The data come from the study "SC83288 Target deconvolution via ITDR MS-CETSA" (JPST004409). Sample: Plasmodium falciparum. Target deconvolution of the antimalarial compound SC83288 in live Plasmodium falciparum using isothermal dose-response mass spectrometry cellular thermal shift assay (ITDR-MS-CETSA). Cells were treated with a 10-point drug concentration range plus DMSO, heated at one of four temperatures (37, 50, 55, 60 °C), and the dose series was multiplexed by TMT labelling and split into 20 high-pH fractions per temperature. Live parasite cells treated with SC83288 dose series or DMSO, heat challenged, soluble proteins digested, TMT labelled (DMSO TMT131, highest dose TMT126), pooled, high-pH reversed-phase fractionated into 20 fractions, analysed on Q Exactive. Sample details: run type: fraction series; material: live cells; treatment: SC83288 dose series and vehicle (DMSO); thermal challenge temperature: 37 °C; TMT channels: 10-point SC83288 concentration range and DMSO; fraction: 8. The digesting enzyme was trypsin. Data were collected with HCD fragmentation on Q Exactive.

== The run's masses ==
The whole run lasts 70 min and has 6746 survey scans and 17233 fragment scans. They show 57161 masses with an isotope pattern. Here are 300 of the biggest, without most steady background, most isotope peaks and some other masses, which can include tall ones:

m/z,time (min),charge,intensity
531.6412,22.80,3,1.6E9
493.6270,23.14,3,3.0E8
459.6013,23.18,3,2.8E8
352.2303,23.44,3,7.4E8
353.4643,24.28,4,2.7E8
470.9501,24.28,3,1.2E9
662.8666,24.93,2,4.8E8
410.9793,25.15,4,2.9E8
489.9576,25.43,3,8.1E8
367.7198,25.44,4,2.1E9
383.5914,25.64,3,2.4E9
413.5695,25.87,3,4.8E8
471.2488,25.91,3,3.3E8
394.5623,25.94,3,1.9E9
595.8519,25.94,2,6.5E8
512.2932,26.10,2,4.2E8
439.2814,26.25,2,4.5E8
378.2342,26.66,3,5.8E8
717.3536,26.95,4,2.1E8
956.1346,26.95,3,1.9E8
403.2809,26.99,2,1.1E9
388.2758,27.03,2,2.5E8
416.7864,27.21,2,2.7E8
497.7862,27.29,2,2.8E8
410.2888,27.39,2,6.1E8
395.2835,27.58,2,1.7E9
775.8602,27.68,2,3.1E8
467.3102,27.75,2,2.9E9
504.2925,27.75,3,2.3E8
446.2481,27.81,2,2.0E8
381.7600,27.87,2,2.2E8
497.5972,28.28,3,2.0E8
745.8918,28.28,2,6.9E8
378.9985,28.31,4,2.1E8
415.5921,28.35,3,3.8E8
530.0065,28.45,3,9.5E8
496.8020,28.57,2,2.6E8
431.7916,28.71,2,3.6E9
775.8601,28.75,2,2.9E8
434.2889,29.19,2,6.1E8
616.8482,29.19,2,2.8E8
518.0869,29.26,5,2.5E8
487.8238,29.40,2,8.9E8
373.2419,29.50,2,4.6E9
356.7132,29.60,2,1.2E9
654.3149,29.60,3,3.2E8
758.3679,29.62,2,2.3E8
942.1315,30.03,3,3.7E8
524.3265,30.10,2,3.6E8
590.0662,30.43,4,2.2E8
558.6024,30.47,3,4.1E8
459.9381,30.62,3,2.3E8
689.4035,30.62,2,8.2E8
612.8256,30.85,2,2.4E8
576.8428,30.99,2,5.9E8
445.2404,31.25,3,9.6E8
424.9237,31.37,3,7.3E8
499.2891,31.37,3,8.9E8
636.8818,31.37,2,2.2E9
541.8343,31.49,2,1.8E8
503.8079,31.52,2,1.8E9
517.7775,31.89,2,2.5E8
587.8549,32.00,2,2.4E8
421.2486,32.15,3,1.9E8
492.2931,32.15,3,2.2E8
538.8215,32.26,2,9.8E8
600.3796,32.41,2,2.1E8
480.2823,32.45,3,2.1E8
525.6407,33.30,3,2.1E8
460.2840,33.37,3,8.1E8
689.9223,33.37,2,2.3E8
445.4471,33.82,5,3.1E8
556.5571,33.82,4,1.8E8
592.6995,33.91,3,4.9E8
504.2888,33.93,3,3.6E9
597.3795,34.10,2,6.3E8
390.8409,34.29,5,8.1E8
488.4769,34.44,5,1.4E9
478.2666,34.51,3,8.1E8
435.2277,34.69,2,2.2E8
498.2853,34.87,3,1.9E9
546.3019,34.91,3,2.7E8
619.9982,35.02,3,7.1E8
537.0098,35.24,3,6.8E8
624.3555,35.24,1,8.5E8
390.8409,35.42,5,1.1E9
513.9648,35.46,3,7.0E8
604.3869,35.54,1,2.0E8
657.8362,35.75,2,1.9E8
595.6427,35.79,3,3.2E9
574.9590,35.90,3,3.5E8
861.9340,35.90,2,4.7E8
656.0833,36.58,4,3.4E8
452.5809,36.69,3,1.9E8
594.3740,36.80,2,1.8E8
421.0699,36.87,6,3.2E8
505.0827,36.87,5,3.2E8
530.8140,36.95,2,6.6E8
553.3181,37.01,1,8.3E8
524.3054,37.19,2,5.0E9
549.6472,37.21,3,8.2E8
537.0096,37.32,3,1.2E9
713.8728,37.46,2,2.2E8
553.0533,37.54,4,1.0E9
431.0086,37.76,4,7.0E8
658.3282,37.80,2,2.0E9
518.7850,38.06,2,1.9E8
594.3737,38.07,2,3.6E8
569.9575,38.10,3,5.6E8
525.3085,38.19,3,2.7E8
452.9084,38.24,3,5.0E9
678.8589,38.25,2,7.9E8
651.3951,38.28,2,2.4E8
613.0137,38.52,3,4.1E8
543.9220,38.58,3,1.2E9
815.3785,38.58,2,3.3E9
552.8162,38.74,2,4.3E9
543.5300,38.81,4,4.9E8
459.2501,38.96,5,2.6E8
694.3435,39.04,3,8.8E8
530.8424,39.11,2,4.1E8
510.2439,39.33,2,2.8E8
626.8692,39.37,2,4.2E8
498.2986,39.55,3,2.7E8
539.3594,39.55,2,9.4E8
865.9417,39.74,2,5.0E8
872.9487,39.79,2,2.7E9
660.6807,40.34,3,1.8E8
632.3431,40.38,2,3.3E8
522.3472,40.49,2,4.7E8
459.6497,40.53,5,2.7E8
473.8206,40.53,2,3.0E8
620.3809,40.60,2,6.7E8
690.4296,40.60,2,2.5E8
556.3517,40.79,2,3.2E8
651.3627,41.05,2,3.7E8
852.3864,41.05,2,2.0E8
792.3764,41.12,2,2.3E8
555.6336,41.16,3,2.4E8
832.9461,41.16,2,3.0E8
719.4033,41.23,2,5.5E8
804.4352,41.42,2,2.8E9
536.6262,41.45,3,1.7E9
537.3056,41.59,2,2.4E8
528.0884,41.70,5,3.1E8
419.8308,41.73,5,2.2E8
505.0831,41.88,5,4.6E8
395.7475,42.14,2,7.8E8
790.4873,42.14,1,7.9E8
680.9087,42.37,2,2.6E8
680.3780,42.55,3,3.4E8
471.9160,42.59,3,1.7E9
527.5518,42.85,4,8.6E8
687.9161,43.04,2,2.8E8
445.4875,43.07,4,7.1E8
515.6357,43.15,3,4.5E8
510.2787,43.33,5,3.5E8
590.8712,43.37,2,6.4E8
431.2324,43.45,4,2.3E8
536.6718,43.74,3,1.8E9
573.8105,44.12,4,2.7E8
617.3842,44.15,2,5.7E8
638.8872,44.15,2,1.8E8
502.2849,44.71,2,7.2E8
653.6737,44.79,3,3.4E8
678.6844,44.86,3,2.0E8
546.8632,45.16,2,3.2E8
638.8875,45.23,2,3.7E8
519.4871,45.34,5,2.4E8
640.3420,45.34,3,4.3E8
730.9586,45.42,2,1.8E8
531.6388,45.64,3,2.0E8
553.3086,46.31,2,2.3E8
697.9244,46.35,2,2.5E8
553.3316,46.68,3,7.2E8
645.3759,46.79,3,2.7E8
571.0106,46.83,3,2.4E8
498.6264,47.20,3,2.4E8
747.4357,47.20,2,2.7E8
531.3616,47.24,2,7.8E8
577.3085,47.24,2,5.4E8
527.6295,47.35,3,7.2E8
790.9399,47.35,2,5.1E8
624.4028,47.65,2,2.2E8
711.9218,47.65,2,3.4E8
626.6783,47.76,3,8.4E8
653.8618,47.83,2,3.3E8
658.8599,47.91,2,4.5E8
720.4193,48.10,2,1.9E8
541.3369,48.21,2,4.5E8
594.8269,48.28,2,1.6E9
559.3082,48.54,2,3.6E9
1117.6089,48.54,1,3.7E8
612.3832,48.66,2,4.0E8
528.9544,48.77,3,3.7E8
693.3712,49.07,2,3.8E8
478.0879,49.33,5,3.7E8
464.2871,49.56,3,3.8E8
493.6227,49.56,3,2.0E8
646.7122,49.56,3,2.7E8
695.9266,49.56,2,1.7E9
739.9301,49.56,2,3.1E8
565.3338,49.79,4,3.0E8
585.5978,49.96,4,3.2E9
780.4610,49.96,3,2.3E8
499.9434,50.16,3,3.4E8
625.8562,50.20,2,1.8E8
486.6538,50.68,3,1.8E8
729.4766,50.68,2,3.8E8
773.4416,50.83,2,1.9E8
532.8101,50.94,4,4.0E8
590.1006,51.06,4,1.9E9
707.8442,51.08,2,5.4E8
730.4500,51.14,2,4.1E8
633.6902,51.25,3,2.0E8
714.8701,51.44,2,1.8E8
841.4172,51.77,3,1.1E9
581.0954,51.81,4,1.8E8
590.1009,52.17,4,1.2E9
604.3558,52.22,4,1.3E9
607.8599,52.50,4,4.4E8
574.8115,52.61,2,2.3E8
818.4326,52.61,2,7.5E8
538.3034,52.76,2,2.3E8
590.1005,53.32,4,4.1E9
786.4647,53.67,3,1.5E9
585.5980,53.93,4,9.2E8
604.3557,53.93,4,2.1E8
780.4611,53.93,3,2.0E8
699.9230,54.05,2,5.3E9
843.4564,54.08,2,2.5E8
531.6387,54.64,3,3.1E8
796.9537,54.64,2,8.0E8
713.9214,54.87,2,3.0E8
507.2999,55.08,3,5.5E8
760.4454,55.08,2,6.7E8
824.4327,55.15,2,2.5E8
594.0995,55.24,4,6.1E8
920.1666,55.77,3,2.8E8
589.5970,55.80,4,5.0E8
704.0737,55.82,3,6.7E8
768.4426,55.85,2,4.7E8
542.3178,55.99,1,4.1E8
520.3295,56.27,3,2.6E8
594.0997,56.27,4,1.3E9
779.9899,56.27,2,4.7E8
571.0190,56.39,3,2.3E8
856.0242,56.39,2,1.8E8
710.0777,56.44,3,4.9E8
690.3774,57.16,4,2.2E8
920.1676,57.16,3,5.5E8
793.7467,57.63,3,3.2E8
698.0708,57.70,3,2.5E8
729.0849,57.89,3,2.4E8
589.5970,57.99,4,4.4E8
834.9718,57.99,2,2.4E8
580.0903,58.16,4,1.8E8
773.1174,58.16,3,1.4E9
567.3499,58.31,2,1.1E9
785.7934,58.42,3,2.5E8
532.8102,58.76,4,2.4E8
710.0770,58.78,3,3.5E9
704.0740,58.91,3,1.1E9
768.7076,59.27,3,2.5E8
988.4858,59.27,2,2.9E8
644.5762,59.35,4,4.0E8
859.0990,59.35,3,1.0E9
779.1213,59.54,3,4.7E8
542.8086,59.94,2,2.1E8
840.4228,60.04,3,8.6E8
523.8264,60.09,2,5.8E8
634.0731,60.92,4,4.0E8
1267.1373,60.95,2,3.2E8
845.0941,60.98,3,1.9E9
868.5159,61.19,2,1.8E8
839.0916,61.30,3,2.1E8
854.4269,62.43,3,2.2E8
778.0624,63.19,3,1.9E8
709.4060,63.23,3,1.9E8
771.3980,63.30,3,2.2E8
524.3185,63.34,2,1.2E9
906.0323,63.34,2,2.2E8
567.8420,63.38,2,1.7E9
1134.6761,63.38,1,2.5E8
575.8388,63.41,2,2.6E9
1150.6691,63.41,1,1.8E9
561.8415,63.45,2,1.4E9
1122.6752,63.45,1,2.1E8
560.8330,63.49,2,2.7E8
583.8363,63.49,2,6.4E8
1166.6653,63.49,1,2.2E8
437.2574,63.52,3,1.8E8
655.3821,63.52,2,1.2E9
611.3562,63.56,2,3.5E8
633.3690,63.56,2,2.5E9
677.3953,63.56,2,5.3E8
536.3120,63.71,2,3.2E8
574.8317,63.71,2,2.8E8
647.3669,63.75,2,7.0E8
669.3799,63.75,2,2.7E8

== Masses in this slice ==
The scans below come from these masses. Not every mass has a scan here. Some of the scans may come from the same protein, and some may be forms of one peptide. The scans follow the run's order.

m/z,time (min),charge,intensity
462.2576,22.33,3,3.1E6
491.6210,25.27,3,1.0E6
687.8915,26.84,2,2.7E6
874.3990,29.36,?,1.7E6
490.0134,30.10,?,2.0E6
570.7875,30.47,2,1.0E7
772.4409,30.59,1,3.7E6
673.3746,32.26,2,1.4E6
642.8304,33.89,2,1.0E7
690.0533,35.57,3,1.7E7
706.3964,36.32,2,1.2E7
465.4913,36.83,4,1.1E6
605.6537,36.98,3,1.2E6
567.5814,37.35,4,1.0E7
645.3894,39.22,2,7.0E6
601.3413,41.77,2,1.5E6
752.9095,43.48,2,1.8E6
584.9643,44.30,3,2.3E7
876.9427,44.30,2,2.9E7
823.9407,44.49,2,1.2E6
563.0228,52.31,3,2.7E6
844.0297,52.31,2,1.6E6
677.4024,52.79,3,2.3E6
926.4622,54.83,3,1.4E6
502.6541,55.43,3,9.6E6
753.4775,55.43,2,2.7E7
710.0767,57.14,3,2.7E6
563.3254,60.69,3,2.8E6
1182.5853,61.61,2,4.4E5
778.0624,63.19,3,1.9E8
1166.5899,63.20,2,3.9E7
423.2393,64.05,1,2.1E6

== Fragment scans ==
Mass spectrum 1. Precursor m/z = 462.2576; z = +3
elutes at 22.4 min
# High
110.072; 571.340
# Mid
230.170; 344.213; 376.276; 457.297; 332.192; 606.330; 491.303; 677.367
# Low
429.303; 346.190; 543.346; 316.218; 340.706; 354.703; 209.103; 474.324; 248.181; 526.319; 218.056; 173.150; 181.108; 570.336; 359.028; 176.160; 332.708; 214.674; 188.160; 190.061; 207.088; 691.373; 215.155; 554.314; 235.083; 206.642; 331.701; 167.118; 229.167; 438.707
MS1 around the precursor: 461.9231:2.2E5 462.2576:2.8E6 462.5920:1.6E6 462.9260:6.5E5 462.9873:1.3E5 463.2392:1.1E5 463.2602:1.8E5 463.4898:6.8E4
First choice: [+229.1629]-NINHADDK[+229.1629] - almost certain
Matched peaks: 110.072 -> Imm-H, 571.340 -> b3, 230.170 -> tag ion, 344.213 -> b1, 376.276 -> y1, 457.297 -> b2, 606.330 -> y3, 491.303 -> y2, 677.367 -> y4, 429.303 -> a2, 346.190 -> b4-NH3^2, 543.346 -> a3, 316.218 -> a1, 354.703 -> b4^2, 209.103 -> internal HA, 181.108 -> internal HA-CO, 691.373 -> b4-NH3, 554.314 -> b3-NH3

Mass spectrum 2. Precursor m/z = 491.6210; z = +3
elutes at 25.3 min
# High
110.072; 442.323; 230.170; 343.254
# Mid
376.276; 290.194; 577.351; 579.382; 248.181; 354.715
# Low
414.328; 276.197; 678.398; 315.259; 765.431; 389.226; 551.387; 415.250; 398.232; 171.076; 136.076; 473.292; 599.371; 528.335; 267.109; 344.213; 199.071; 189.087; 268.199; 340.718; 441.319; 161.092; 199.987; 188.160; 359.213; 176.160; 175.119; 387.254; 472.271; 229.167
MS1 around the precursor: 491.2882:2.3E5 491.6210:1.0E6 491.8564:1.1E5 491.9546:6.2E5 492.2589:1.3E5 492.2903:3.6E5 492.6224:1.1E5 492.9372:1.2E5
First choice: [+229.1629]-LVHESTSNK[+229.1629] - almost certain
Matched peaks: 110.072 -> Imm-H, 442.323 -> b2, 230.170 -> tag ion, 343.254 -> b1, 376.276 -> y1, 290.194 -> b3^2, 577.351 -> y3, 579.382 -> b3, 354.715 -> b4^2, 414.328 -> a2, 678.398 -> y4, 315.259 -> a1, 765.431 -> y5, 389.226 -> b5-H2O^2, 551.387 -> a3, 398.232 -> b5^2, 171.076 -> internal ST-H2O, 473.292 -> y2-NH3, 267.109 -> internal HE, 189.087 -> internal ST, 161.092 -> internal ST-CO

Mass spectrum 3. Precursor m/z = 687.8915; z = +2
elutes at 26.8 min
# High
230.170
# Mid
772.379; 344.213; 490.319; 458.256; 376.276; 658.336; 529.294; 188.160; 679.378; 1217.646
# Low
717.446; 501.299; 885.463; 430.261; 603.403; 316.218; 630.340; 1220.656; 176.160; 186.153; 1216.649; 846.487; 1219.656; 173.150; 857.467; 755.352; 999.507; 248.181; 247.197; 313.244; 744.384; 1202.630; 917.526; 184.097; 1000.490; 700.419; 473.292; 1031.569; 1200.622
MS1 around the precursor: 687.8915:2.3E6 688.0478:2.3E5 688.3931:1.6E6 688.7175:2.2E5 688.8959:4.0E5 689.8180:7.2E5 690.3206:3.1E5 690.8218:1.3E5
First choice: [+229.1629]-NNAENINK[+229.1629] - almost certain
Matched peaks: 230.170 -> tag ion, 772.379 -> b5, 344.213 -> b1, 490.319 -> y2, 458.256 -> b2, 376.276 -> y1, 658.336 -> b4, 529.294 -> b3, 679.378 -> precursor-NH3^2, 717.446 -> y4, 501.299 -> a3, 885.463 -> b6, 430.261 -> a2, 603.403 -> y3, 316.218 -> a1, 630.340 -> a4, 846.487 -> y5, 857.467 -> a6, 755.352 -> b5-NH3, 999.507 -> b7, 744.384 -> a5, 917.526 -> y6, 700.419 -> y4-NH3, 473.292 -> y2-NH3, 1031.569 -> y7

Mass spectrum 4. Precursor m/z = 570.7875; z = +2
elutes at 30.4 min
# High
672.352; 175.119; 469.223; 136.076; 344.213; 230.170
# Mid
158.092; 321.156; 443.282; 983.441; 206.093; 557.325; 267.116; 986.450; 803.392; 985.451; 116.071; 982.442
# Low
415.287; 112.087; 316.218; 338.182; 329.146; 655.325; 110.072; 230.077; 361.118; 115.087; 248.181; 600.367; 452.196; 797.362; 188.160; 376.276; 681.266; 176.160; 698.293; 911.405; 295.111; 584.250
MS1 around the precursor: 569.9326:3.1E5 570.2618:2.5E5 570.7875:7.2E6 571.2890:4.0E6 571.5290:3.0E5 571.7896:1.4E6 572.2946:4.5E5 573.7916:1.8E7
First choice: [+229.1629]-NVNDMYR - almost certain
Matched peaks: 672.352 -> b4, 175.119 -> y1, 469.223 -> y3, 136.076 -> Imm-Y, 344.213 -> b1, 230.170 -> tag ion, 158.092 -> y1-NH3, 321.156 -> y2-NH3, 443.282 -> b2, 557.325 -> b3, 267.116 -> internal MY-CO, 803.392 -> b5, 415.287 -> a2, 112.087 -> Imm-R-NH3, 316.218 -> a1, 338.182 -> y2, 329.146 -> internal VND, 655.325 -> b4-NH3, 230.077 -> internal ND, 361.118 -> internal NDM, 452.196 -> y3-NH3, 797.362 -> y6, 681.266 -> y5-NH3, 698.293 -> y5, 295.111 -> internal MY, 584.250 -> y4

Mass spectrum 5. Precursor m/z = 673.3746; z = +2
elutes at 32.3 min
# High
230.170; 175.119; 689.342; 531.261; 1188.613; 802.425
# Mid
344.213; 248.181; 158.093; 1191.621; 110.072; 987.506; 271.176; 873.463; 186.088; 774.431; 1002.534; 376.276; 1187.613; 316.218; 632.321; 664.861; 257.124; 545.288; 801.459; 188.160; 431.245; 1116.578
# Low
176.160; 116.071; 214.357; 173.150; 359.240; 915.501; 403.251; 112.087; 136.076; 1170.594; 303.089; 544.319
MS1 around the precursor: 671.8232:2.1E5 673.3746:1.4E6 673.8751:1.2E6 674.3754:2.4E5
First choice: [+229.1629]-NSNSGIANALR - almost certain
Matched peaks: 230.170 -> tag ion, 175.119 -> y1, 689.342 -> b5, 802.425 -> b6, 344.213 -> b1, 158.093 -> y1-NH3, 987.506 -> b8, 271.176 -> y2-NH3, 873.463 -> b7, 186.088 -> internal AN, 774.431 -> a6, 1002.534 -> y10, 316.218 -> a1, 632.321 -> b4, 664.861 -> precursor-NH3^2, 257.124 -> internal ANA, 545.288 -> b3, 801.459 -> y8, 431.245 -> b2, 359.240 -> y3, 915.501 -> y9, 403.251 -> a2, 112.087 -> Imm-R-NH3, 544.319 -> y5

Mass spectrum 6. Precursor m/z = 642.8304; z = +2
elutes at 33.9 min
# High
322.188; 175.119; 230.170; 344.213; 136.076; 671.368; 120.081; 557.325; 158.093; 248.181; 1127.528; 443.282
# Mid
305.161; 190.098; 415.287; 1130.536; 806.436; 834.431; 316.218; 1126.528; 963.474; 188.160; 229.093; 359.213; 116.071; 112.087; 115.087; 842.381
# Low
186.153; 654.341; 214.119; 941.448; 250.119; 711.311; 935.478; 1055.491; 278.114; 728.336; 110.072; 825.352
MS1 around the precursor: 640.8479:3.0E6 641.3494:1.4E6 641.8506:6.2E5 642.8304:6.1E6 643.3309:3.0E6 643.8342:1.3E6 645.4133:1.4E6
First choice: [+229.1629]-NVNNYEFR - almost certain
Matched peaks: 322.188 -> y2, 175.119 -> y1, 230.170 -> tag ion, 344.213 -> b1, 136.076 -> Imm-Y, 671.368 -> b4, 120.081 -> Imm-F, 557.325 -> b3, 158.093 -> y1-NH3, 443.282 -> b2, 305.161 -> y2-NH3, 415.287 -> a2, 806.436 -> a5, 834.431 -> b5, 316.218 -> a1, 963.474 -> b6, 229.093 -> internal NN, 112.087 -> Imm-R-NH3, 842.381 -> y6, 654.341 -> b4-NH3, 214.119 -> internal VN, 941.448 -> y7, 250.119 -> internal NY-CO, 711.311 -> y5-NH3, 935.478 -> a6, 278.114 -> internal NY, 728.336 -> y5, 825.352 -> y6-NH3

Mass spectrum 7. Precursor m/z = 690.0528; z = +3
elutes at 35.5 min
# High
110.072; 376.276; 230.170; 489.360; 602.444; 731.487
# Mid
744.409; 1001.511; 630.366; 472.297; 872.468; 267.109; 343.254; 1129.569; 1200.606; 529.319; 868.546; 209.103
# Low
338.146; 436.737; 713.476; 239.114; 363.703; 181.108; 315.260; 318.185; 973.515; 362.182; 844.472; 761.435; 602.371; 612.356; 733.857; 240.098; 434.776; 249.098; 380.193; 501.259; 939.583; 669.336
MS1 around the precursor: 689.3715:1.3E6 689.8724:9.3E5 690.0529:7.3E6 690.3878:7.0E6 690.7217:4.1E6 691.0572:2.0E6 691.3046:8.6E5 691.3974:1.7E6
First choice: [+229.1629]-LEGTNQEQAHEIIK[+229.1629] - almost certain
Matched peaks: 110.072 -> Imm-H, 376.276 -> y1, 230.170 -> tag ion, 489.360 -> y2, 602.444 -> y3, 731.487 -> y4, 744.409 -> b5, 1001.511 -> b7, 630.366 -> b4, 472.297 -> b2, 872.468 -> b6, 267.109 -> internal HE, 343.254 -> b1, 1129.569 -> b8, 1200.606 -> b9, 529.319 -> b3, 868.546 -> y5, 209.103 -> internal AH, 338.146 -> internal AHE, 713.476 -> y4-H2O, 239.114 -> internal HE-CO, 181.108 -> internal AH-CO, 315.260 -> a1, 973.515 -> a7, 362.182 -> internal HEI-H2O, 844.472 -> a6, 602.371 -> a4, 612.356 -> b4-H2O, 733.857 -> b11^2, 434.776 -> y5^2, 249.098 -> internal HE-H2O, 380.193 -> internal HEI, 939.583 -> y6, 669.336 -> b10^2

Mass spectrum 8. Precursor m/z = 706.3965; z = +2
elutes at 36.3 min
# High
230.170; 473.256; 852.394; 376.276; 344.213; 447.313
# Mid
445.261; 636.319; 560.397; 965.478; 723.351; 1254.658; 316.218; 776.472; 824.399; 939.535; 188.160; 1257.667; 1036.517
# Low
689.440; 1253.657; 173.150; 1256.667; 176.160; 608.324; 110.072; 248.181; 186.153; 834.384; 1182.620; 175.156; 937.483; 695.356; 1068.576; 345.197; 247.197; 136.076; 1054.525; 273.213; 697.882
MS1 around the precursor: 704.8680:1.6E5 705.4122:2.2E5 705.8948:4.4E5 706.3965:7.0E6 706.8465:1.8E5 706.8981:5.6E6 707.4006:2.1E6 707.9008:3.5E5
First choice: [+229.1629]-NEYSELAK[+229.1629] - almost certain
Matched peaks: 230.170 -> tag ion, 473.256 -> b2, 852.394 -> b5, 376.276 -> y1, 344.213 -> b1, 447.313 -> y2, 445.261 -> a2, 636.319 -> b3, 560.397 -> y3, 965.478 -> b6, 723.351 -> b4, 316.218 -> a1, 776.472 -> y5, 824.399 -> a5, 939.535 -> y6, 1036.517 -> b7, 689.440 -> y4, 608.324 -> a3, 834.384 -> b5-H2O, 937.483 -> a6, 695.356 -> a4, 1068.576 -> y7, 136.076 -> Imm-Y, 697.882 -> precursor-NH3^2

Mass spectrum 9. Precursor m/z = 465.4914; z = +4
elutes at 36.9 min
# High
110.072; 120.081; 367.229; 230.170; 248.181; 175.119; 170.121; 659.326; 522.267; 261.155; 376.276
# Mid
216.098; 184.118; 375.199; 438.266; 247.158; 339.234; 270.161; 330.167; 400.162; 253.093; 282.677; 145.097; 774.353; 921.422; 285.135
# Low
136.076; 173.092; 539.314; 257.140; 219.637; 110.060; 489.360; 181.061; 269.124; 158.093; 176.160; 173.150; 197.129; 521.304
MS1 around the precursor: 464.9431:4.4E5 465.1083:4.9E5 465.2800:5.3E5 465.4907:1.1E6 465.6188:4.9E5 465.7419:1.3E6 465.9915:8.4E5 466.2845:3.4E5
First choice: [+229.1629]-HATASQLFDHFAER - almost certain
Matched peaks: 110.072 -> Imm-H, 120.081 -> Imm-F, 367.229 -> b1, 230.170 -> tag ion, 175.119 -> y1, 659.326 -> y5, 522.267 -> y4, 261.155 -> b3-H2O^2, 216.098 -> internal SQ, 184.118 -> b1^2, 375.199 -> y3, 438.266 -> b2, 339.234 -> a1, 270.161 -> b3^2, 330.167 -> y5^2, 400.162 -> internal FDH, 253.093 -> internal DH, 145.097 -> internal AT-CO, 774.353 -> y6, 921.422 -> y7, 285.135 -> internal HF, 173.092 -> internal AT, 539.314 -> b3, 257.140 -> internal HF-CO, 219.637 -> b2^2, 158.093 -> y1-NH3, 521.304 -> b3-H2O

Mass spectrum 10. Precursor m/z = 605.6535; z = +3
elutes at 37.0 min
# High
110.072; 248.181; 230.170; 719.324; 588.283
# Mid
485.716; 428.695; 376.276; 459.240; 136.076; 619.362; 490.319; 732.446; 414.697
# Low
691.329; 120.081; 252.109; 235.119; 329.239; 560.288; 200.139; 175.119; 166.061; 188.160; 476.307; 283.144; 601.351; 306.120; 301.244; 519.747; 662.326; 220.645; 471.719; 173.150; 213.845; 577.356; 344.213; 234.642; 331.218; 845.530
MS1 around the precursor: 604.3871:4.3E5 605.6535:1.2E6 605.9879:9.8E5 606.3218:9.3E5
First choice: [+229.1629]-NDEMHNIIENK[+229.1629] - almost certain
Matched peaks: 110.072 -> Imm-H, 230.170 -> tag ion, 719.324 -> b4, 588.283 -> b3, 485.716 -> b6^2, 428.695 -> b5^2, 376.276 -> y1, 459.240 -> b2, 619.362 -> y3, 490.319 -> y2, 732.446 -> y4, 691.329 -> a4, 252.109 -> internal HN, 560.288 -> a3, 601.351 -> y3-H2O, 344.213 -> b1, 845.530 -> y5

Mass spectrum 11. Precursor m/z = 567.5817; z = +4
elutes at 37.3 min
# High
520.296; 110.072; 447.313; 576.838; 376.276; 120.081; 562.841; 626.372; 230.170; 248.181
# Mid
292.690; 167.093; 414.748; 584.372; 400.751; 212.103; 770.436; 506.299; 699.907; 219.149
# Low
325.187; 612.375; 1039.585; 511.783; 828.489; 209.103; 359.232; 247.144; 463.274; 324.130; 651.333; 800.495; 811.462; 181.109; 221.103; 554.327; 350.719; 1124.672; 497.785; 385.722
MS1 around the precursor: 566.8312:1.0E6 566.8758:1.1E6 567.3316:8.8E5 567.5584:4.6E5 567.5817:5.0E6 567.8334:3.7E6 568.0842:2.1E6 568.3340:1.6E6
First choice: [+229.1629]-RLSNQPNLVFVGEHAK[+229.1629] - almost certain
Matched peaks: 520.296 -> b7^2, 110.072 -> Imm-H, 447.313 -> y2, 576.838 -> b8^2, 376.276 -> y1, 120.081 -> Imm-F, 626.372 -> b9^2, 230.170 -> tag ion, 292.690 -> y3^2, 414.748 -> b5^2, 584.372 -> y3, 212.103 -> internal PN, 770.436 -> y5, 699.907 -> b10^2, 219.149 -> internal VF-CO, 325.187 -> internal PNL, 1039.585 -> b7, 511.783 -> b7-NH3^2, 828.489 -> b5, 209.103 -> internal HA, 247.144 -> internal VF, 463.274 -> b6^2, 324.130 -> internal GEH, 800.495 -> a5, 811.462 -> b5-NH3, 181.109 -> internal HA-CO, 350.719 -> b4^2, 385.722 -> y5^2

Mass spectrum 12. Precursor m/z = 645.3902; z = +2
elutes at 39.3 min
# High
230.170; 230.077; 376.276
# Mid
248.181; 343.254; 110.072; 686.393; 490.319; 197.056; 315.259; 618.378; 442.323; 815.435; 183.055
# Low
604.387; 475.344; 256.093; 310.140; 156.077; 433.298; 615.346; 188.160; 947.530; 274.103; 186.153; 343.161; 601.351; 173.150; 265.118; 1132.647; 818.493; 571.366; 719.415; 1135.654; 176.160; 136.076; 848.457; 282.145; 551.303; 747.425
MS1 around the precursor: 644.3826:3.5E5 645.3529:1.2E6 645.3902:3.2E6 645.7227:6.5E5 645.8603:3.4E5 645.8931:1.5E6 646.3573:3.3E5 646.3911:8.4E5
First choice: [+229.1629]-LVEDEVK[+229.1629] - highly likely
Matched peaks: 230.170 -> tag ion, 376.276 -> y1, 343.254 -> b1, 686.393 -> b4, 315.259 -> a1, 442.323 -> b2, 815.435 -> b5, 604.387 -> y3, 475.344 -> y2, 947.530 -> y6, 571.366 -> b3, 719.415 -> y4, 848.457 -> y5

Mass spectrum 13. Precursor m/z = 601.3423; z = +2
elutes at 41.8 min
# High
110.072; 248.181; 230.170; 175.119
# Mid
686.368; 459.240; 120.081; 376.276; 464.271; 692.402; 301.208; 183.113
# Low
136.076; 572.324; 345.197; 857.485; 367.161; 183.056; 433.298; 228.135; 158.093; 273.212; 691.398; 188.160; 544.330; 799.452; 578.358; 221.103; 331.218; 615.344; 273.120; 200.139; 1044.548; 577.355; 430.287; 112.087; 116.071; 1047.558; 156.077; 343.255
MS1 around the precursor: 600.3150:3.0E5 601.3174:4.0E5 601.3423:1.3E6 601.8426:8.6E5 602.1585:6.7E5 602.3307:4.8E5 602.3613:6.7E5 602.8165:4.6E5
First choice: [+229.1629]-DNINLLDR - highly likely
Matched peaks: 230.170 -> tag ion, 175.119 -> y1, 686.368 -> b4, 459.240 -> b2, 572.324 -> b3, 345.197 -> b1, 857.485 -> y7, 158.093 -> y1-NH3, 544.330 -> a3, 799.452 -> b5, 273.120 -> y2-NH3, 112.087 -> Imm-R-NH3

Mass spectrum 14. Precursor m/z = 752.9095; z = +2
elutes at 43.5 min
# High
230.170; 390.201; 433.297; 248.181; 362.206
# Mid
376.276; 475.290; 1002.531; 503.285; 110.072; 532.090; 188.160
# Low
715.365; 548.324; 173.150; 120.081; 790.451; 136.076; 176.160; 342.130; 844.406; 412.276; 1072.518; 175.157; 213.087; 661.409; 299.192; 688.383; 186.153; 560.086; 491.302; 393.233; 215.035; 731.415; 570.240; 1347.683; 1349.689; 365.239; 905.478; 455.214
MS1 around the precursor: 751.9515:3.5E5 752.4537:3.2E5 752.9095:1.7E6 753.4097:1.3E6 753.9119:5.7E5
First choice: [+229.1629]-C[+57.0215]IPDELDGK[+229.1629] - almost certain
Matched peaks: 230.170 -> tag ion, 390.201 -> b1, 433.297 -> y2, 362.206 -> a1, 376.276 -> y1, 475.290 -> a2, 1002.531 -> y7, 503.285 -> b2, 715.365 -> b4, 548.324 -> y3, 790.451 -> y5, 342.130 -> internal PDE, 844.406 -> b5, 1072.518 -> b7, 213.087 -> internal PD, 661.409 -> y4, 570.240 -> internal PDELD, 905.478 -> y6, 455.214 -> internal IPDE

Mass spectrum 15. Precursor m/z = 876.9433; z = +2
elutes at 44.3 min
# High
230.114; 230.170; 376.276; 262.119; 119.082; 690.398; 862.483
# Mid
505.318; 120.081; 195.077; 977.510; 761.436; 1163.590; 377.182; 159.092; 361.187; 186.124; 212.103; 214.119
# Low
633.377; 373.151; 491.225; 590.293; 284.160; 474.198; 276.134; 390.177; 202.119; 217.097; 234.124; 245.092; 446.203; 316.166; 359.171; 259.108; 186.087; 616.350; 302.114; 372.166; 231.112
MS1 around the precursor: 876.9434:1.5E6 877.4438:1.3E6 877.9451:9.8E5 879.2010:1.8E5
First choice: TQFNVWDTAGQEK[+229.1629] - almost certain
Matched peaks: 230.114 -> b2, 230.170 -> tag ion, 376.276 -> y1, 262.119 -> internal FN, 690.398 -> y4, 862.483 -> y6, 505.318 -> y2, 120.081 -> Imm-F, 977.510 -> y7, 761.436 -> y5, 1163.590 -> y8, 377.182 -> b3, 159.092 -> Imm-W, 361.187 -> internal FNV, 186.124 -> internal NV-CO, 212.103 -> b2-H2O, 214.119 -> internal NV, 633.377 -> y3, 491.225 -> b4, 590.293 -> b5, 474.198 -> b4-NH3, 276.134 -> internal QF, 390.177 -> internal QFN, 202.119 -> a2, 234.124 -> internal FN-CO, 359.171 -> b3-H2O, 186.087 -> internal GQ, 616.350 -> y3-NH3, 302.114 -> internal WD

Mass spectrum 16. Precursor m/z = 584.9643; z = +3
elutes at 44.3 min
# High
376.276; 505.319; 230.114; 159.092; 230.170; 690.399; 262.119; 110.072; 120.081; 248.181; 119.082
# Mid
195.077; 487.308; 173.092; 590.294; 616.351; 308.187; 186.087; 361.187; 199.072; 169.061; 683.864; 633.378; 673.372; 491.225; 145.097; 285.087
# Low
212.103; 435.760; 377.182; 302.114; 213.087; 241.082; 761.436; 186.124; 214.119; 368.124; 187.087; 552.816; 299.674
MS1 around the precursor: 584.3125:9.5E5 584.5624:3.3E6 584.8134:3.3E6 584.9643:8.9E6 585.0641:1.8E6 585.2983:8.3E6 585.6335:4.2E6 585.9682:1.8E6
Same neutral mass as scan 15, at another charge and at about the same time. Recurring here: scan 15's b3, b4, b5, y1, y2, y3, y4 and y5.
First choice: TQFNVWDTAGQEK[+229.1629] - almost certain
Matched peaks: 376.276 -> y1, 505.319 -> y2, 230.114 -> b2, 159.092 -> Imm-W, 230.170 -> tag ion, 690.399 -> y4, 262.119 -> internal FN, 120.081 -> Imm-F, 487.308 -> y2-H2O, 173.092 -> internal TA, 590.294 -> b5, 616.351 -> y3-NH3, 308.187 -> y3-H2O^2, 186.087 -> internal GQ, 361.187 -> internal FNV, 633.378 -> y3, 673.372 -> y4-NH3, 491.225 -> b4, 145.097 -> internal TA-CO, 212.103 -> b2-H2O, 377.182 -> b3, 302.114 -> internal WD, 213.087 -> b2-NH3, 761.436 -> y5, 186.124 -> internal NV-CO, 214.119 -> internal NV

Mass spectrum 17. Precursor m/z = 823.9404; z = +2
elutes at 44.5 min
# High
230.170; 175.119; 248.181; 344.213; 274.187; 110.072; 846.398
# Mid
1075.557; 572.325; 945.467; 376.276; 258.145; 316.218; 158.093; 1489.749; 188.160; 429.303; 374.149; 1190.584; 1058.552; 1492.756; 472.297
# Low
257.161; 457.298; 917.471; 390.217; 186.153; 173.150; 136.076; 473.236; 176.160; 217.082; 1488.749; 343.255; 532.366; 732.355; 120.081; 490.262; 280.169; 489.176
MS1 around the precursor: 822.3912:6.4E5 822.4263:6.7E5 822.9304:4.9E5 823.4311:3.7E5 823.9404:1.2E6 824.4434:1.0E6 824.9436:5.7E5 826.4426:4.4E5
First choice: [+229.1629]-NIDC[+57.0215]NVIVSEVR - almost certain
Matched peaks: 230.170 -> tag ion, 175.119 -> y1, 344.213 -> b1, 274.187 -> y2, 846.398 -> b5, 1075.557 -> y9, 572.325 -> b3, 945.467 -> b6, 316.218 -> a1, 158.093 -> y1-NH3, 429.303 -> a2, 374.149 -> internal C[+57.0215]NV, 1190.584 -> y10, 1058.552 -> b7, 257.161 -> y2-NH3, 457.298 -> b2, 917.471 -> a6, 473.236 -> y4-NH3, 217.082 -> internal SE, 732.355 -> b4, 490.262 -> y4, 489.176 -> internal DC[+57.0215]NV

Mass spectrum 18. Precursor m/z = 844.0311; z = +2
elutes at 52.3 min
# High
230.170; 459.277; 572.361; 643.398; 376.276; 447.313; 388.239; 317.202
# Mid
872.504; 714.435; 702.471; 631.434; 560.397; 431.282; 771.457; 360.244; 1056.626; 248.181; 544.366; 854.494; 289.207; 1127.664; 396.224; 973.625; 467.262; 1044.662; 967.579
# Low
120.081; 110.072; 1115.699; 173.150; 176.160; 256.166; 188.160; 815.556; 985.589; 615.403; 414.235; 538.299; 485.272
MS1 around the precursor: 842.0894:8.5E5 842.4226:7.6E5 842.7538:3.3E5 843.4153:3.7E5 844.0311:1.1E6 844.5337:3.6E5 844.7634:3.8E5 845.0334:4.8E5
First choice: [+229.1629]-SAALAAGTIAAIAK[+229.1629] - almost certain
Matched peaks: 230.170 -> tag ion, 459.277 -> b3, 572.361 -> b4, 643.398 -> b5, 376.276 -> y1, 447.313 -> y2, 388.239 -> b2, 317.202 -> b1, 872.504 -> b8, 714.435 -> b6, 702.471 -> y5, 631.434 -> y4, 560.397 -> y3, 431.282 -> a3, 771.457 -> b7, 360.244 -> a2, 1056.626 -> b10, 544.366 -> a4, 854.494 -> b8-H2O, 289.207 -> a1, 1127.664 -> b11, 973.625 -> y8, 1044.662 -> y9, 967.579 -> b9-H2O, 1115.699 -> y10, 256.166 -> internal AAL, 815.556 -> y6, 985.589 -> b9, 615.403 -> a5

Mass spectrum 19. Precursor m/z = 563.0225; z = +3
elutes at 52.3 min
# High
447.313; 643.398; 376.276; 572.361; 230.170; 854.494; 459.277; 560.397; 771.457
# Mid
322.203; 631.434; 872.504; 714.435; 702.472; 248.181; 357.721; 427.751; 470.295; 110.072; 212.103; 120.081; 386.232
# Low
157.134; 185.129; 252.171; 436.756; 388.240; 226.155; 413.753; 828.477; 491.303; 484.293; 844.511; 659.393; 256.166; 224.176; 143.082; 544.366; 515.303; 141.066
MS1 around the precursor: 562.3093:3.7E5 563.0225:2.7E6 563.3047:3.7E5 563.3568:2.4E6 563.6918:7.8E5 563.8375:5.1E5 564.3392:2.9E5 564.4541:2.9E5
Same neutral mass as scan 18, in a different charge state and at about the same time. Recurring here: that scan's b6, b7, b8, y1, y2, y3, y4 and y5.
First choice: [+229.1629]-SAALAAGTIAAIAK[+229.1629] - almost certain
Matched peaks: 447.313 -> y2, 643.398 -> b5, 376.276 -> y1, 572.361 -> b4, 230.170 -> tag ion, 854.494 -> b8-H2O, 459.277 -> b3, 560.397 -> y3, 771.457 -> b7, 631.434 -> y4, 872.504 -> b8, 714.435 -> b6, 702.472 -> y5, 157.134 -> internal AL-CO, 185.129 -> internal AL, 388.240 -> b2, 844.511 -> a8, 256.166 -> internal AAL, 143.082 -> internal AA, 544.366 -> a4

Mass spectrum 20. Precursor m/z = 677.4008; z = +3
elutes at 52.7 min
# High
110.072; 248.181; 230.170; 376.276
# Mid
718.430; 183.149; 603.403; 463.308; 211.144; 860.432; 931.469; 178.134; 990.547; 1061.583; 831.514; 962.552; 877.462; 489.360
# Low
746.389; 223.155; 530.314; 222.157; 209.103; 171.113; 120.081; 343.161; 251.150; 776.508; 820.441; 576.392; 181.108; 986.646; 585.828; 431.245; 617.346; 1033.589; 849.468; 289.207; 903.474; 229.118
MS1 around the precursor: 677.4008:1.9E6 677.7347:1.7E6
First choice: [+229.1629]-NSVSENAIPIVTLSK[+229.1629] - almost certain
Matched peaks: 230.170 -> tag ion, 376.276 -> y1, 463.308 -> y2, 860.432 -> b6, 931.469 -> b7, 746.389 -> b5, 223.155 -> y2-H2O^2, 530.314 -> b3, 776.508 -> y5, 576.392 -> y3, 986.646 -> y7, 431.245 -> b2, 617.346 -> b4, 903.474 -> a7

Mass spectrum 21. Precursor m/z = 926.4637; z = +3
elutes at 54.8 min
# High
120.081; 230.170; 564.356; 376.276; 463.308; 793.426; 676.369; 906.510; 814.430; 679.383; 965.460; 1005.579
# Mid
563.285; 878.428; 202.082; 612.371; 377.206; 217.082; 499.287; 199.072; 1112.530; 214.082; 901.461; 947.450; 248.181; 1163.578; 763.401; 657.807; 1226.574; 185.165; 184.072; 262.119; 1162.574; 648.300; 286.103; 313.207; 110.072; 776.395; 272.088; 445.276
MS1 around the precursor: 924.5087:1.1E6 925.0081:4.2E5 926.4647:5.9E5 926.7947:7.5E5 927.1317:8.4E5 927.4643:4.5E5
First choice: [+229.1629]-M[+15.9949]WISDSFNSESGSVVLNDTSK[+229.1629] - almost certain
Matched peaks: 120.081 -> Imm-F, 230.170 -> tag ion, 564.356 -> y3, 376.276 -> y1, 463.308 -> y2, 793.426 -> y5, 676.369 -> b3, 906.510 -> y6, 814.430 -> b5-CH4SO, 679.383 -> y4, 965.460 -> b6, 1005.579 -> y7, 563.285 -> b2, 878.428 -> b5, 202.082 -> internal NS, 612.371 -> b3-CH4SO, 377.206 -> b1, 217.082 -> internal SE, 499.287 -> b2-CH4SO, 199.072 -> internal SE-H2O, 1112.530 -> b7, 901.461 -> b6-CH4SO, 947.450 -> b6-H2O, 1163.578 -> b8-CH4SO iso1, 763.401 -> b4, 1226.574 -> b8, 184.072 -> internal NS-H2O, 262.119 -> internal FN, 1162.574 -> b8-CH4SO

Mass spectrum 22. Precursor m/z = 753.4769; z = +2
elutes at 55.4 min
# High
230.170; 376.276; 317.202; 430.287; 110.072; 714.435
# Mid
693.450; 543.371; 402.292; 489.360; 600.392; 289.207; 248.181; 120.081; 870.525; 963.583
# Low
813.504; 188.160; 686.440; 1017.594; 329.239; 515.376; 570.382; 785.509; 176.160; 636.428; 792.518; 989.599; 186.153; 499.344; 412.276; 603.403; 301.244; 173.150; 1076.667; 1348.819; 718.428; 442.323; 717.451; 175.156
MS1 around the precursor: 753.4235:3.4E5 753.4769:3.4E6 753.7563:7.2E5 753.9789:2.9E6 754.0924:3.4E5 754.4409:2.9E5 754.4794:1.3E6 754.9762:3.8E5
First choice: [+229.1629]-SLLGNVGFIK[+229.1629] - almost certain
Matched peaks: 230.170 -> tag ion, 376.276 -> y1, 317.202 -> b1, 430.287 -> b2, 714.435 -> b5, 693.450 -> y4, 543.371 -> b3, 402.292 -> a2, 489.360 -> y2, 600.392 -> b4, 289.207 -> a1, 120.081 -> Imm-F, 870.525 -> b7, 963.583 -> y7, 813.504 -> b6, 686.440 -> a5, 1017.594 -> b8, 515.376 -> a3, 785.509 -> a6, 636.428 -> y3, 792.518 -> y5, 989.599 -> a8, 412.276 -> b2-H2O, 1076.667 -> y8

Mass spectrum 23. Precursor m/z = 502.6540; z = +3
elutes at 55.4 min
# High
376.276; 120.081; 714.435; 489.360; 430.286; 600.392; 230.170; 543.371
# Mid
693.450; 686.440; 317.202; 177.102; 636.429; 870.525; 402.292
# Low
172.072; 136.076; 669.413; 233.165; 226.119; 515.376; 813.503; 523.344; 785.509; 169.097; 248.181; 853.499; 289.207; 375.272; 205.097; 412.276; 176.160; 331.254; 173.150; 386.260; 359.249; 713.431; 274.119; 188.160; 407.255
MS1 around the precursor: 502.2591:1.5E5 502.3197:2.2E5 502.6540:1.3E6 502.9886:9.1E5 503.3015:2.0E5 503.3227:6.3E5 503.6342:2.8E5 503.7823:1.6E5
The same neutral mass as scan 22, in a different charge state and at about the same time. The peaks in common include that scan's b4, b5, b6, b7, y1, y2, y3 and y4.
First choice: [+229.1629]-SLLGNVGFIK[+229.1629] - almost certain
Matched peaks: 376.276 -> y1, 120.081 -> Imm-F, 714.435 -> b5, 489.360 -> y2, 430.286 -> b2, 600.392 -> b4, 230.170 -> tag ion, 543.371 -> b3, 693.450 -> y4, 686.440 -> a5, 317.202 -> b1, 177.102 -> internal GF-CO, 636.429 -> y3, 870.525 -> b7, 402.292 -> a2, 172.072 -> internal GN, 515.376 -> a3, 813.503 -> b6, 785.509 -> a6, 853.499 -> b7-NH3, 289.207 -> a1, 205.097 -> internal GF, 412.276 -> b2-H2O, 359.249 -> y1-NH3

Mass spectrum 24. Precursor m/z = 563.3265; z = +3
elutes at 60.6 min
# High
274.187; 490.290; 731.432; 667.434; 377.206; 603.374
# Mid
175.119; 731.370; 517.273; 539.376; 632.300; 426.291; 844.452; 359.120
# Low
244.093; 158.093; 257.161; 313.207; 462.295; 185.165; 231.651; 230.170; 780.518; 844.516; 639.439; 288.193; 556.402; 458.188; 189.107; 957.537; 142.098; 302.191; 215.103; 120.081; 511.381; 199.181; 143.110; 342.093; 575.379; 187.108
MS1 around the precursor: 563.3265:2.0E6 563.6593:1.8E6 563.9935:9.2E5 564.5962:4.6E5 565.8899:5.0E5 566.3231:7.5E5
First choice: [+229.1629]-M[+15.9949]LLQILVDQDVR - almost certain
Matched peaks: 274.187 -> y2, 490.290 -> b2, 731.432 -> b4, 667.434 -> b4-CH4SO, 377.206 -> b1, 603.374 -> b3, 175.119 -> y1, 731.370 -> y6, 517.273 -> y4, 539.376 -> b3-CH4SO, 632.300 -> y5, 426.291 -> b2-CH4SO, 844.452 -> y7, 359.120 -> internal DQD, 244.093 -> internal DQ, 158.093 -> y1-NH3, 257.161 -> y2-NH3, 462.295 -> a2, 230.170 -> tag ion, 780.518 -> b5-CH4SO, 844.516 -> b5, 458.188 -> internal VDQD, 957.537 -> y8, 215.103 -> internal VD, 575.379 -> a3, 187.108 -> internal VD-CO

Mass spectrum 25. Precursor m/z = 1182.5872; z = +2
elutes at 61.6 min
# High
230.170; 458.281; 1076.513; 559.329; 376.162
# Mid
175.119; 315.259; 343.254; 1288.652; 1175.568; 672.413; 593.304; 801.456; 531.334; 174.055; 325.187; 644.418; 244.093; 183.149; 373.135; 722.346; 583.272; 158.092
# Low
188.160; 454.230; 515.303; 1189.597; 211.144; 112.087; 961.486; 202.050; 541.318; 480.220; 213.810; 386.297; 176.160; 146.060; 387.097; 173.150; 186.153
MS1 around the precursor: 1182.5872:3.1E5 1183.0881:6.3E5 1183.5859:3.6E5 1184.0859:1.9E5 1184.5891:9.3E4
First choice: [+229.1629]-LDTIEC[+57.0215]DIPINEELSW[+31.9898]R - highly likely
Matched peaks: 230.170 -> tag ion, 458.281 -> b2, 1076.513 -> b7, 559.329 -> b3, 376.162 -> y2-NH3, 175.119 -> y1, 315.259 -> a1, 343.254 -> b1, 1288.652 -> y10, 1175.568 -> y9, 672.413 -> b4, 593.304 -> y4, 801.456 -> b5, 531.334 -> a3, 325.187 -> internal PIN, 644.418 -> a4, 244.093 -> internal NE, 183.149 -> internal IP-CO, 373.135 -> internal NEE, 722.346 -> y5, 583.272 -> internal PINEE, 158.092 -> y1-NH3, 454.230 -> internal PINE, 1189.597 -> b8, 211.144 -> internal IP, 112.087 -> Imm-R-NH3, 961.486 -> b6, 541.318 -> b3-H2O, 480.220 -> y3

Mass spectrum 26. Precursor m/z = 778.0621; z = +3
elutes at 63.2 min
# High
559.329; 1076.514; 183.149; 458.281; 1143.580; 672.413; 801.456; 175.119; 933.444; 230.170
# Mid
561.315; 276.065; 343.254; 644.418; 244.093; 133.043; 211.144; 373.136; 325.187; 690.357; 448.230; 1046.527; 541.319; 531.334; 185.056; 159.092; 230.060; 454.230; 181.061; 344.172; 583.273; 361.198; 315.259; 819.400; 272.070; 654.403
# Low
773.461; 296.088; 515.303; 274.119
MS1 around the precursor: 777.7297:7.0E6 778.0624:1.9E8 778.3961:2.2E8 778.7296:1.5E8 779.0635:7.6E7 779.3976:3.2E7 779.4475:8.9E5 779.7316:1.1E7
Against scan 25, this peptide measures about 32.00 Da lighter. The peaks in common include scan 25's b1, b2, b3, b4, b5, b7 and y1. Moved by the same mass: scan 25's y3 to 448.230, y4 to 561.315, y5 to 690.357, y9 to 1143.580.
First choice: [+229.1629]-LDTIEC[+57.0215]DIPINEELSWR - almost certain
Matched peaks: 559.329 -> b3, 1076.514 -> b7, 183.149 -> internal IP-CO, 458.281 -> b2, 1143.580 -> y9, 672.413 -> b4, 801.456 -> b5, 175.119 -> y1, 933.444 -> y7, 230.170 -> tag ion, 561.315 -> y4, 276.065 -> internal C[+57.0215]D, 343.254 -> b1, 644.418 -> a4, 244.093 -> internal NE, 133.043 -> Imm-C(cam), 211.144 -> internal IP, 373.136 -> internal NEE, 325.187 -> internal PIN, 690.357 -> y5, 448.230 -> y3, 1046.527 -> y8, 541.319 -> b3-H2O, 531.334 -> a3, 159.092 -> Imm-W, 454.230 -> internal PINE, 344.172 -> y2-NH3, 583.273 -> internal PINEE, 361.198 -> y2, 315.259 -> a1, 819.400 -> y6, 654.403 -> b4-H2O, 773.461 -> a5, 274.119 -> internal SW

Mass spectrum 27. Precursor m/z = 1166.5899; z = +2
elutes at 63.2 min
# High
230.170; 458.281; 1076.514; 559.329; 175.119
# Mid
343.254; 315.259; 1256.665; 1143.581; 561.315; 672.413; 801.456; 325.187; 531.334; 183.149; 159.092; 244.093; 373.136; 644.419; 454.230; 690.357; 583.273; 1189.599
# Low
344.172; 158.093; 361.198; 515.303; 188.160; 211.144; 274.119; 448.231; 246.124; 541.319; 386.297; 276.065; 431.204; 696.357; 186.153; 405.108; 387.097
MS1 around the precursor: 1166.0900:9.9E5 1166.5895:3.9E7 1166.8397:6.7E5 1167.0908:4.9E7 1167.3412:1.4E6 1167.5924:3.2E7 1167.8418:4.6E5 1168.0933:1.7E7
The same neutral mass as scan 26, in a different charge state and at about the same time. Shared peaks include scan 26's b5, b7, y1, y2, y3, y4, y5 and y9.
First choice: [+229.1629]-LDTIEC[+57.0215]DIPINEELSWR - almost certain
Matched peaks: 230.170 -> tag ion, 458.281 -> b2, 1076.514 -> b7, 559.329 -> b3, 175.119 -> y1, 343.254 -> b1, 315.259 -> a1, 1256.665 -> y10, 1143.581 -> y9, 561.315 -> y4, 672.413 -> b4, 801.456 -> b5, 325.187 -> internal PIN, 531.334 -> a3, 183.149 -> internal IP-CO, 159.092 -> Imm-W, 244.093 -> internal NE, 373.136 -> internal NEE, 644.419 -> a4, 454.230 -> internal PINE, 690.357 -> y5, 583.273 -> internal PINEE, 1189.599 -> b8, 344.172 -> y2-NH3, 158.093 -> y1-NH3, 361.198 -> y2, 211.144 -> internal IP, 274.119 -> internal SW, 448.231 -> y3, 246.124 -> internal SW-CO, 541.319 -> b3-H2O, 276.065 -> internal C[+57.0215]D, 431.204 -> y3-NH3, 696.357 -> internal PINEEL, 405.108 -> internal EC[+57.0215]D, 387.097 -> internal EC[+57.0215]D-H2O

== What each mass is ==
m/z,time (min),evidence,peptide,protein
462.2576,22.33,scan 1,[+229.1629]-NINHADDK[+229.1629],Karyopherin beta (Q7KAU3)
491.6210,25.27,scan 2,[+229.1629]-LVHESTSNK[+229.1629],Karyopherin beta (Q7KAU3)
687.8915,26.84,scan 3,[+229.1629]-NNAENINK[+229.1629],NE-rich protein (Q8IBL5)
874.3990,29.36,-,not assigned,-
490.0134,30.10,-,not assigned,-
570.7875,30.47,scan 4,[+229.1629]-NVNDMYR,Clustered-asparagine-rich protein (P13824)
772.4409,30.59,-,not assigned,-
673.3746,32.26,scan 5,[+229.1629]-NSNSGIANALR,"DNA-directed RNA polymerase II subunit RPB3, putative (Q8I2S6)"
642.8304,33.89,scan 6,[+229.1629]-NVNNYEFR,"DNA-directed RNA polymerase II subunit RPB3, putative (Q8I2S6)"
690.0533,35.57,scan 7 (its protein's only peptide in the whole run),[+229.1629]-LEGTNQEQAHEIIK[+229.1629],"Succinate--CoA ligase [ADP-forming] subunit beta, mitochondrial (Q8ILE9) (rests on one peptide)"
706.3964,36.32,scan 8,[+229.1629]-NEYSELAK[+229.1629],PFTRN
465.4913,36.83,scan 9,[+229.1629]-HATASQLFDHFAER,Phosphotransferase (C6KT76)
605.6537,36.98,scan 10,[+229.1629]-NDEMHNIIENK[+229.1629],NE-rich protein (Q8IBL5)
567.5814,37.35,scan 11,[+229.1629]-RLSNQPNLVFVGEHAK[+229.1629],GTP-binding nuclear protein Ran (P38545)
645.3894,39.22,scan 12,[+229.1629]-LVEDEVK[+229.1629],PFTRN
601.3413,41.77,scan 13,[+229.1629]-DNINLLDR,NE-rich protein (Q8IBL5)
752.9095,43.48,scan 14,[+229.1629]-C[+57.0215]IPDELDGK[+229.1629],Karyopherin beta (Q7KAU3)
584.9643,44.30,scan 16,TQFNVWDTAGQEK[+229.1629],GTP-binding nuclear protein Ran (P38545)
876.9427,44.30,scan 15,TQFNVWDTAGQEK[+229.1629],GTP-binding nuclear protein Ran (P38545)
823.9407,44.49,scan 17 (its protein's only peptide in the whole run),[+229.1629]-NIDC[+57.0215]NVIVSEVR,"mRNA (N6-adenosine)-methyltransferase, putative (Q8I6Z2) (rests on one peptide)"
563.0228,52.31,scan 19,[+229.1629]-SAALAAGTIAAIAK[+229.1629],Phosphotransferase (C6KT76)
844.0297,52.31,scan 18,[+229.1629]-SAALAAGTIAAIAK[+229.1629],Phosphotransferase (C6KT76)
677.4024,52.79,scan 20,[+229.1629]-NSVSENAIPIVTLSK[+229.1629],"DNA-directed RNA polymerase II subunit RPB3, putative (Q8I2S6)"
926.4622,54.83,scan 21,[+229.1629]-M[+15.9949]WISDSFNSESGSVVLNDTSK[+229.1629],Phosphotransferase (C6KT76)
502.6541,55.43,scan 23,[+229.1629]-SLLGNVGFIK[+229.1629],Clustered-asparagine-rich protein (P13824)
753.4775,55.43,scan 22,[+229.1629]-SLLGNVGFIK[+229.1629],Clustered-asparagine-rich protein (P13824)
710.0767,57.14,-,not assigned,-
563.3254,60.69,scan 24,[+229.1629]-M[+15.9949]LLQILVDQDVR,Karyopherin beta (Q7KAU3)
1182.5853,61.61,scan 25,[+229.1629]-LDTIEC[+57.0215]DIPINEELSW[+31.9898]R,Phosphotransferase (C6KT76)
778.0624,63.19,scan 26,[+229.1629]-LDTIEC[+57.0215]DIPINEELSWR,Phosphotransferase (C6KT76)
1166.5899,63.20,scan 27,[+229.1629]-LDTIEC[+57.0215]DIPINEELSWR,Phosphotransferase (C6KT76)
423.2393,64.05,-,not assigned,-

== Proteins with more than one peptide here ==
- Scans 1, 2, 14 and 24: 4 peptides of Karyopherin beta (Q7KAU3). These scans cover residues 175-183, 435-446, 939-946 and 978-986 of its 1123 residues.
- Scans 3, 10 and 13: 3 peptides of NE-rich protein (PF3D7_0723800, Q8IBL5). These scans cover residues 149-156, 264-274 and 629-636 of its 2190 residues.
- Scans 4, 22 and 23: 2 peptides of Clustered-asparagine-rich protein (P13824). These scans cover residues 34-43 and 240-246 of its 443 residues.
- Scans 5, 6 and 20: 3 peptides of DNA-directed RNA polymerase II subunit RPB3, putative (PF3D7_0923000, Q8I2S6). These scans cover residues 29-39, 81-88 and 142-156 of its 335 residues.
- Scans 8 and 12: 2 peptides of Transportin (PFTRN, Q8WSV8). These scans cover residues 96-102 and 907-914 of its 1136 residues.
- Scans 9, 18, 19, 21, 25, 26 and 27: 4 peptides of Phosphotransferase (PF3D7_0624000, C6KT76). These scans cover residues 16-32, 146-159, 350-370 and 406-419 of its 493 residues.
- Scans 11, 15 and 16: 2 peptides of GTP-binding nuclear protein Ran (P38545). These scans cover residues 58-70 and 166-181 of its 214 residues.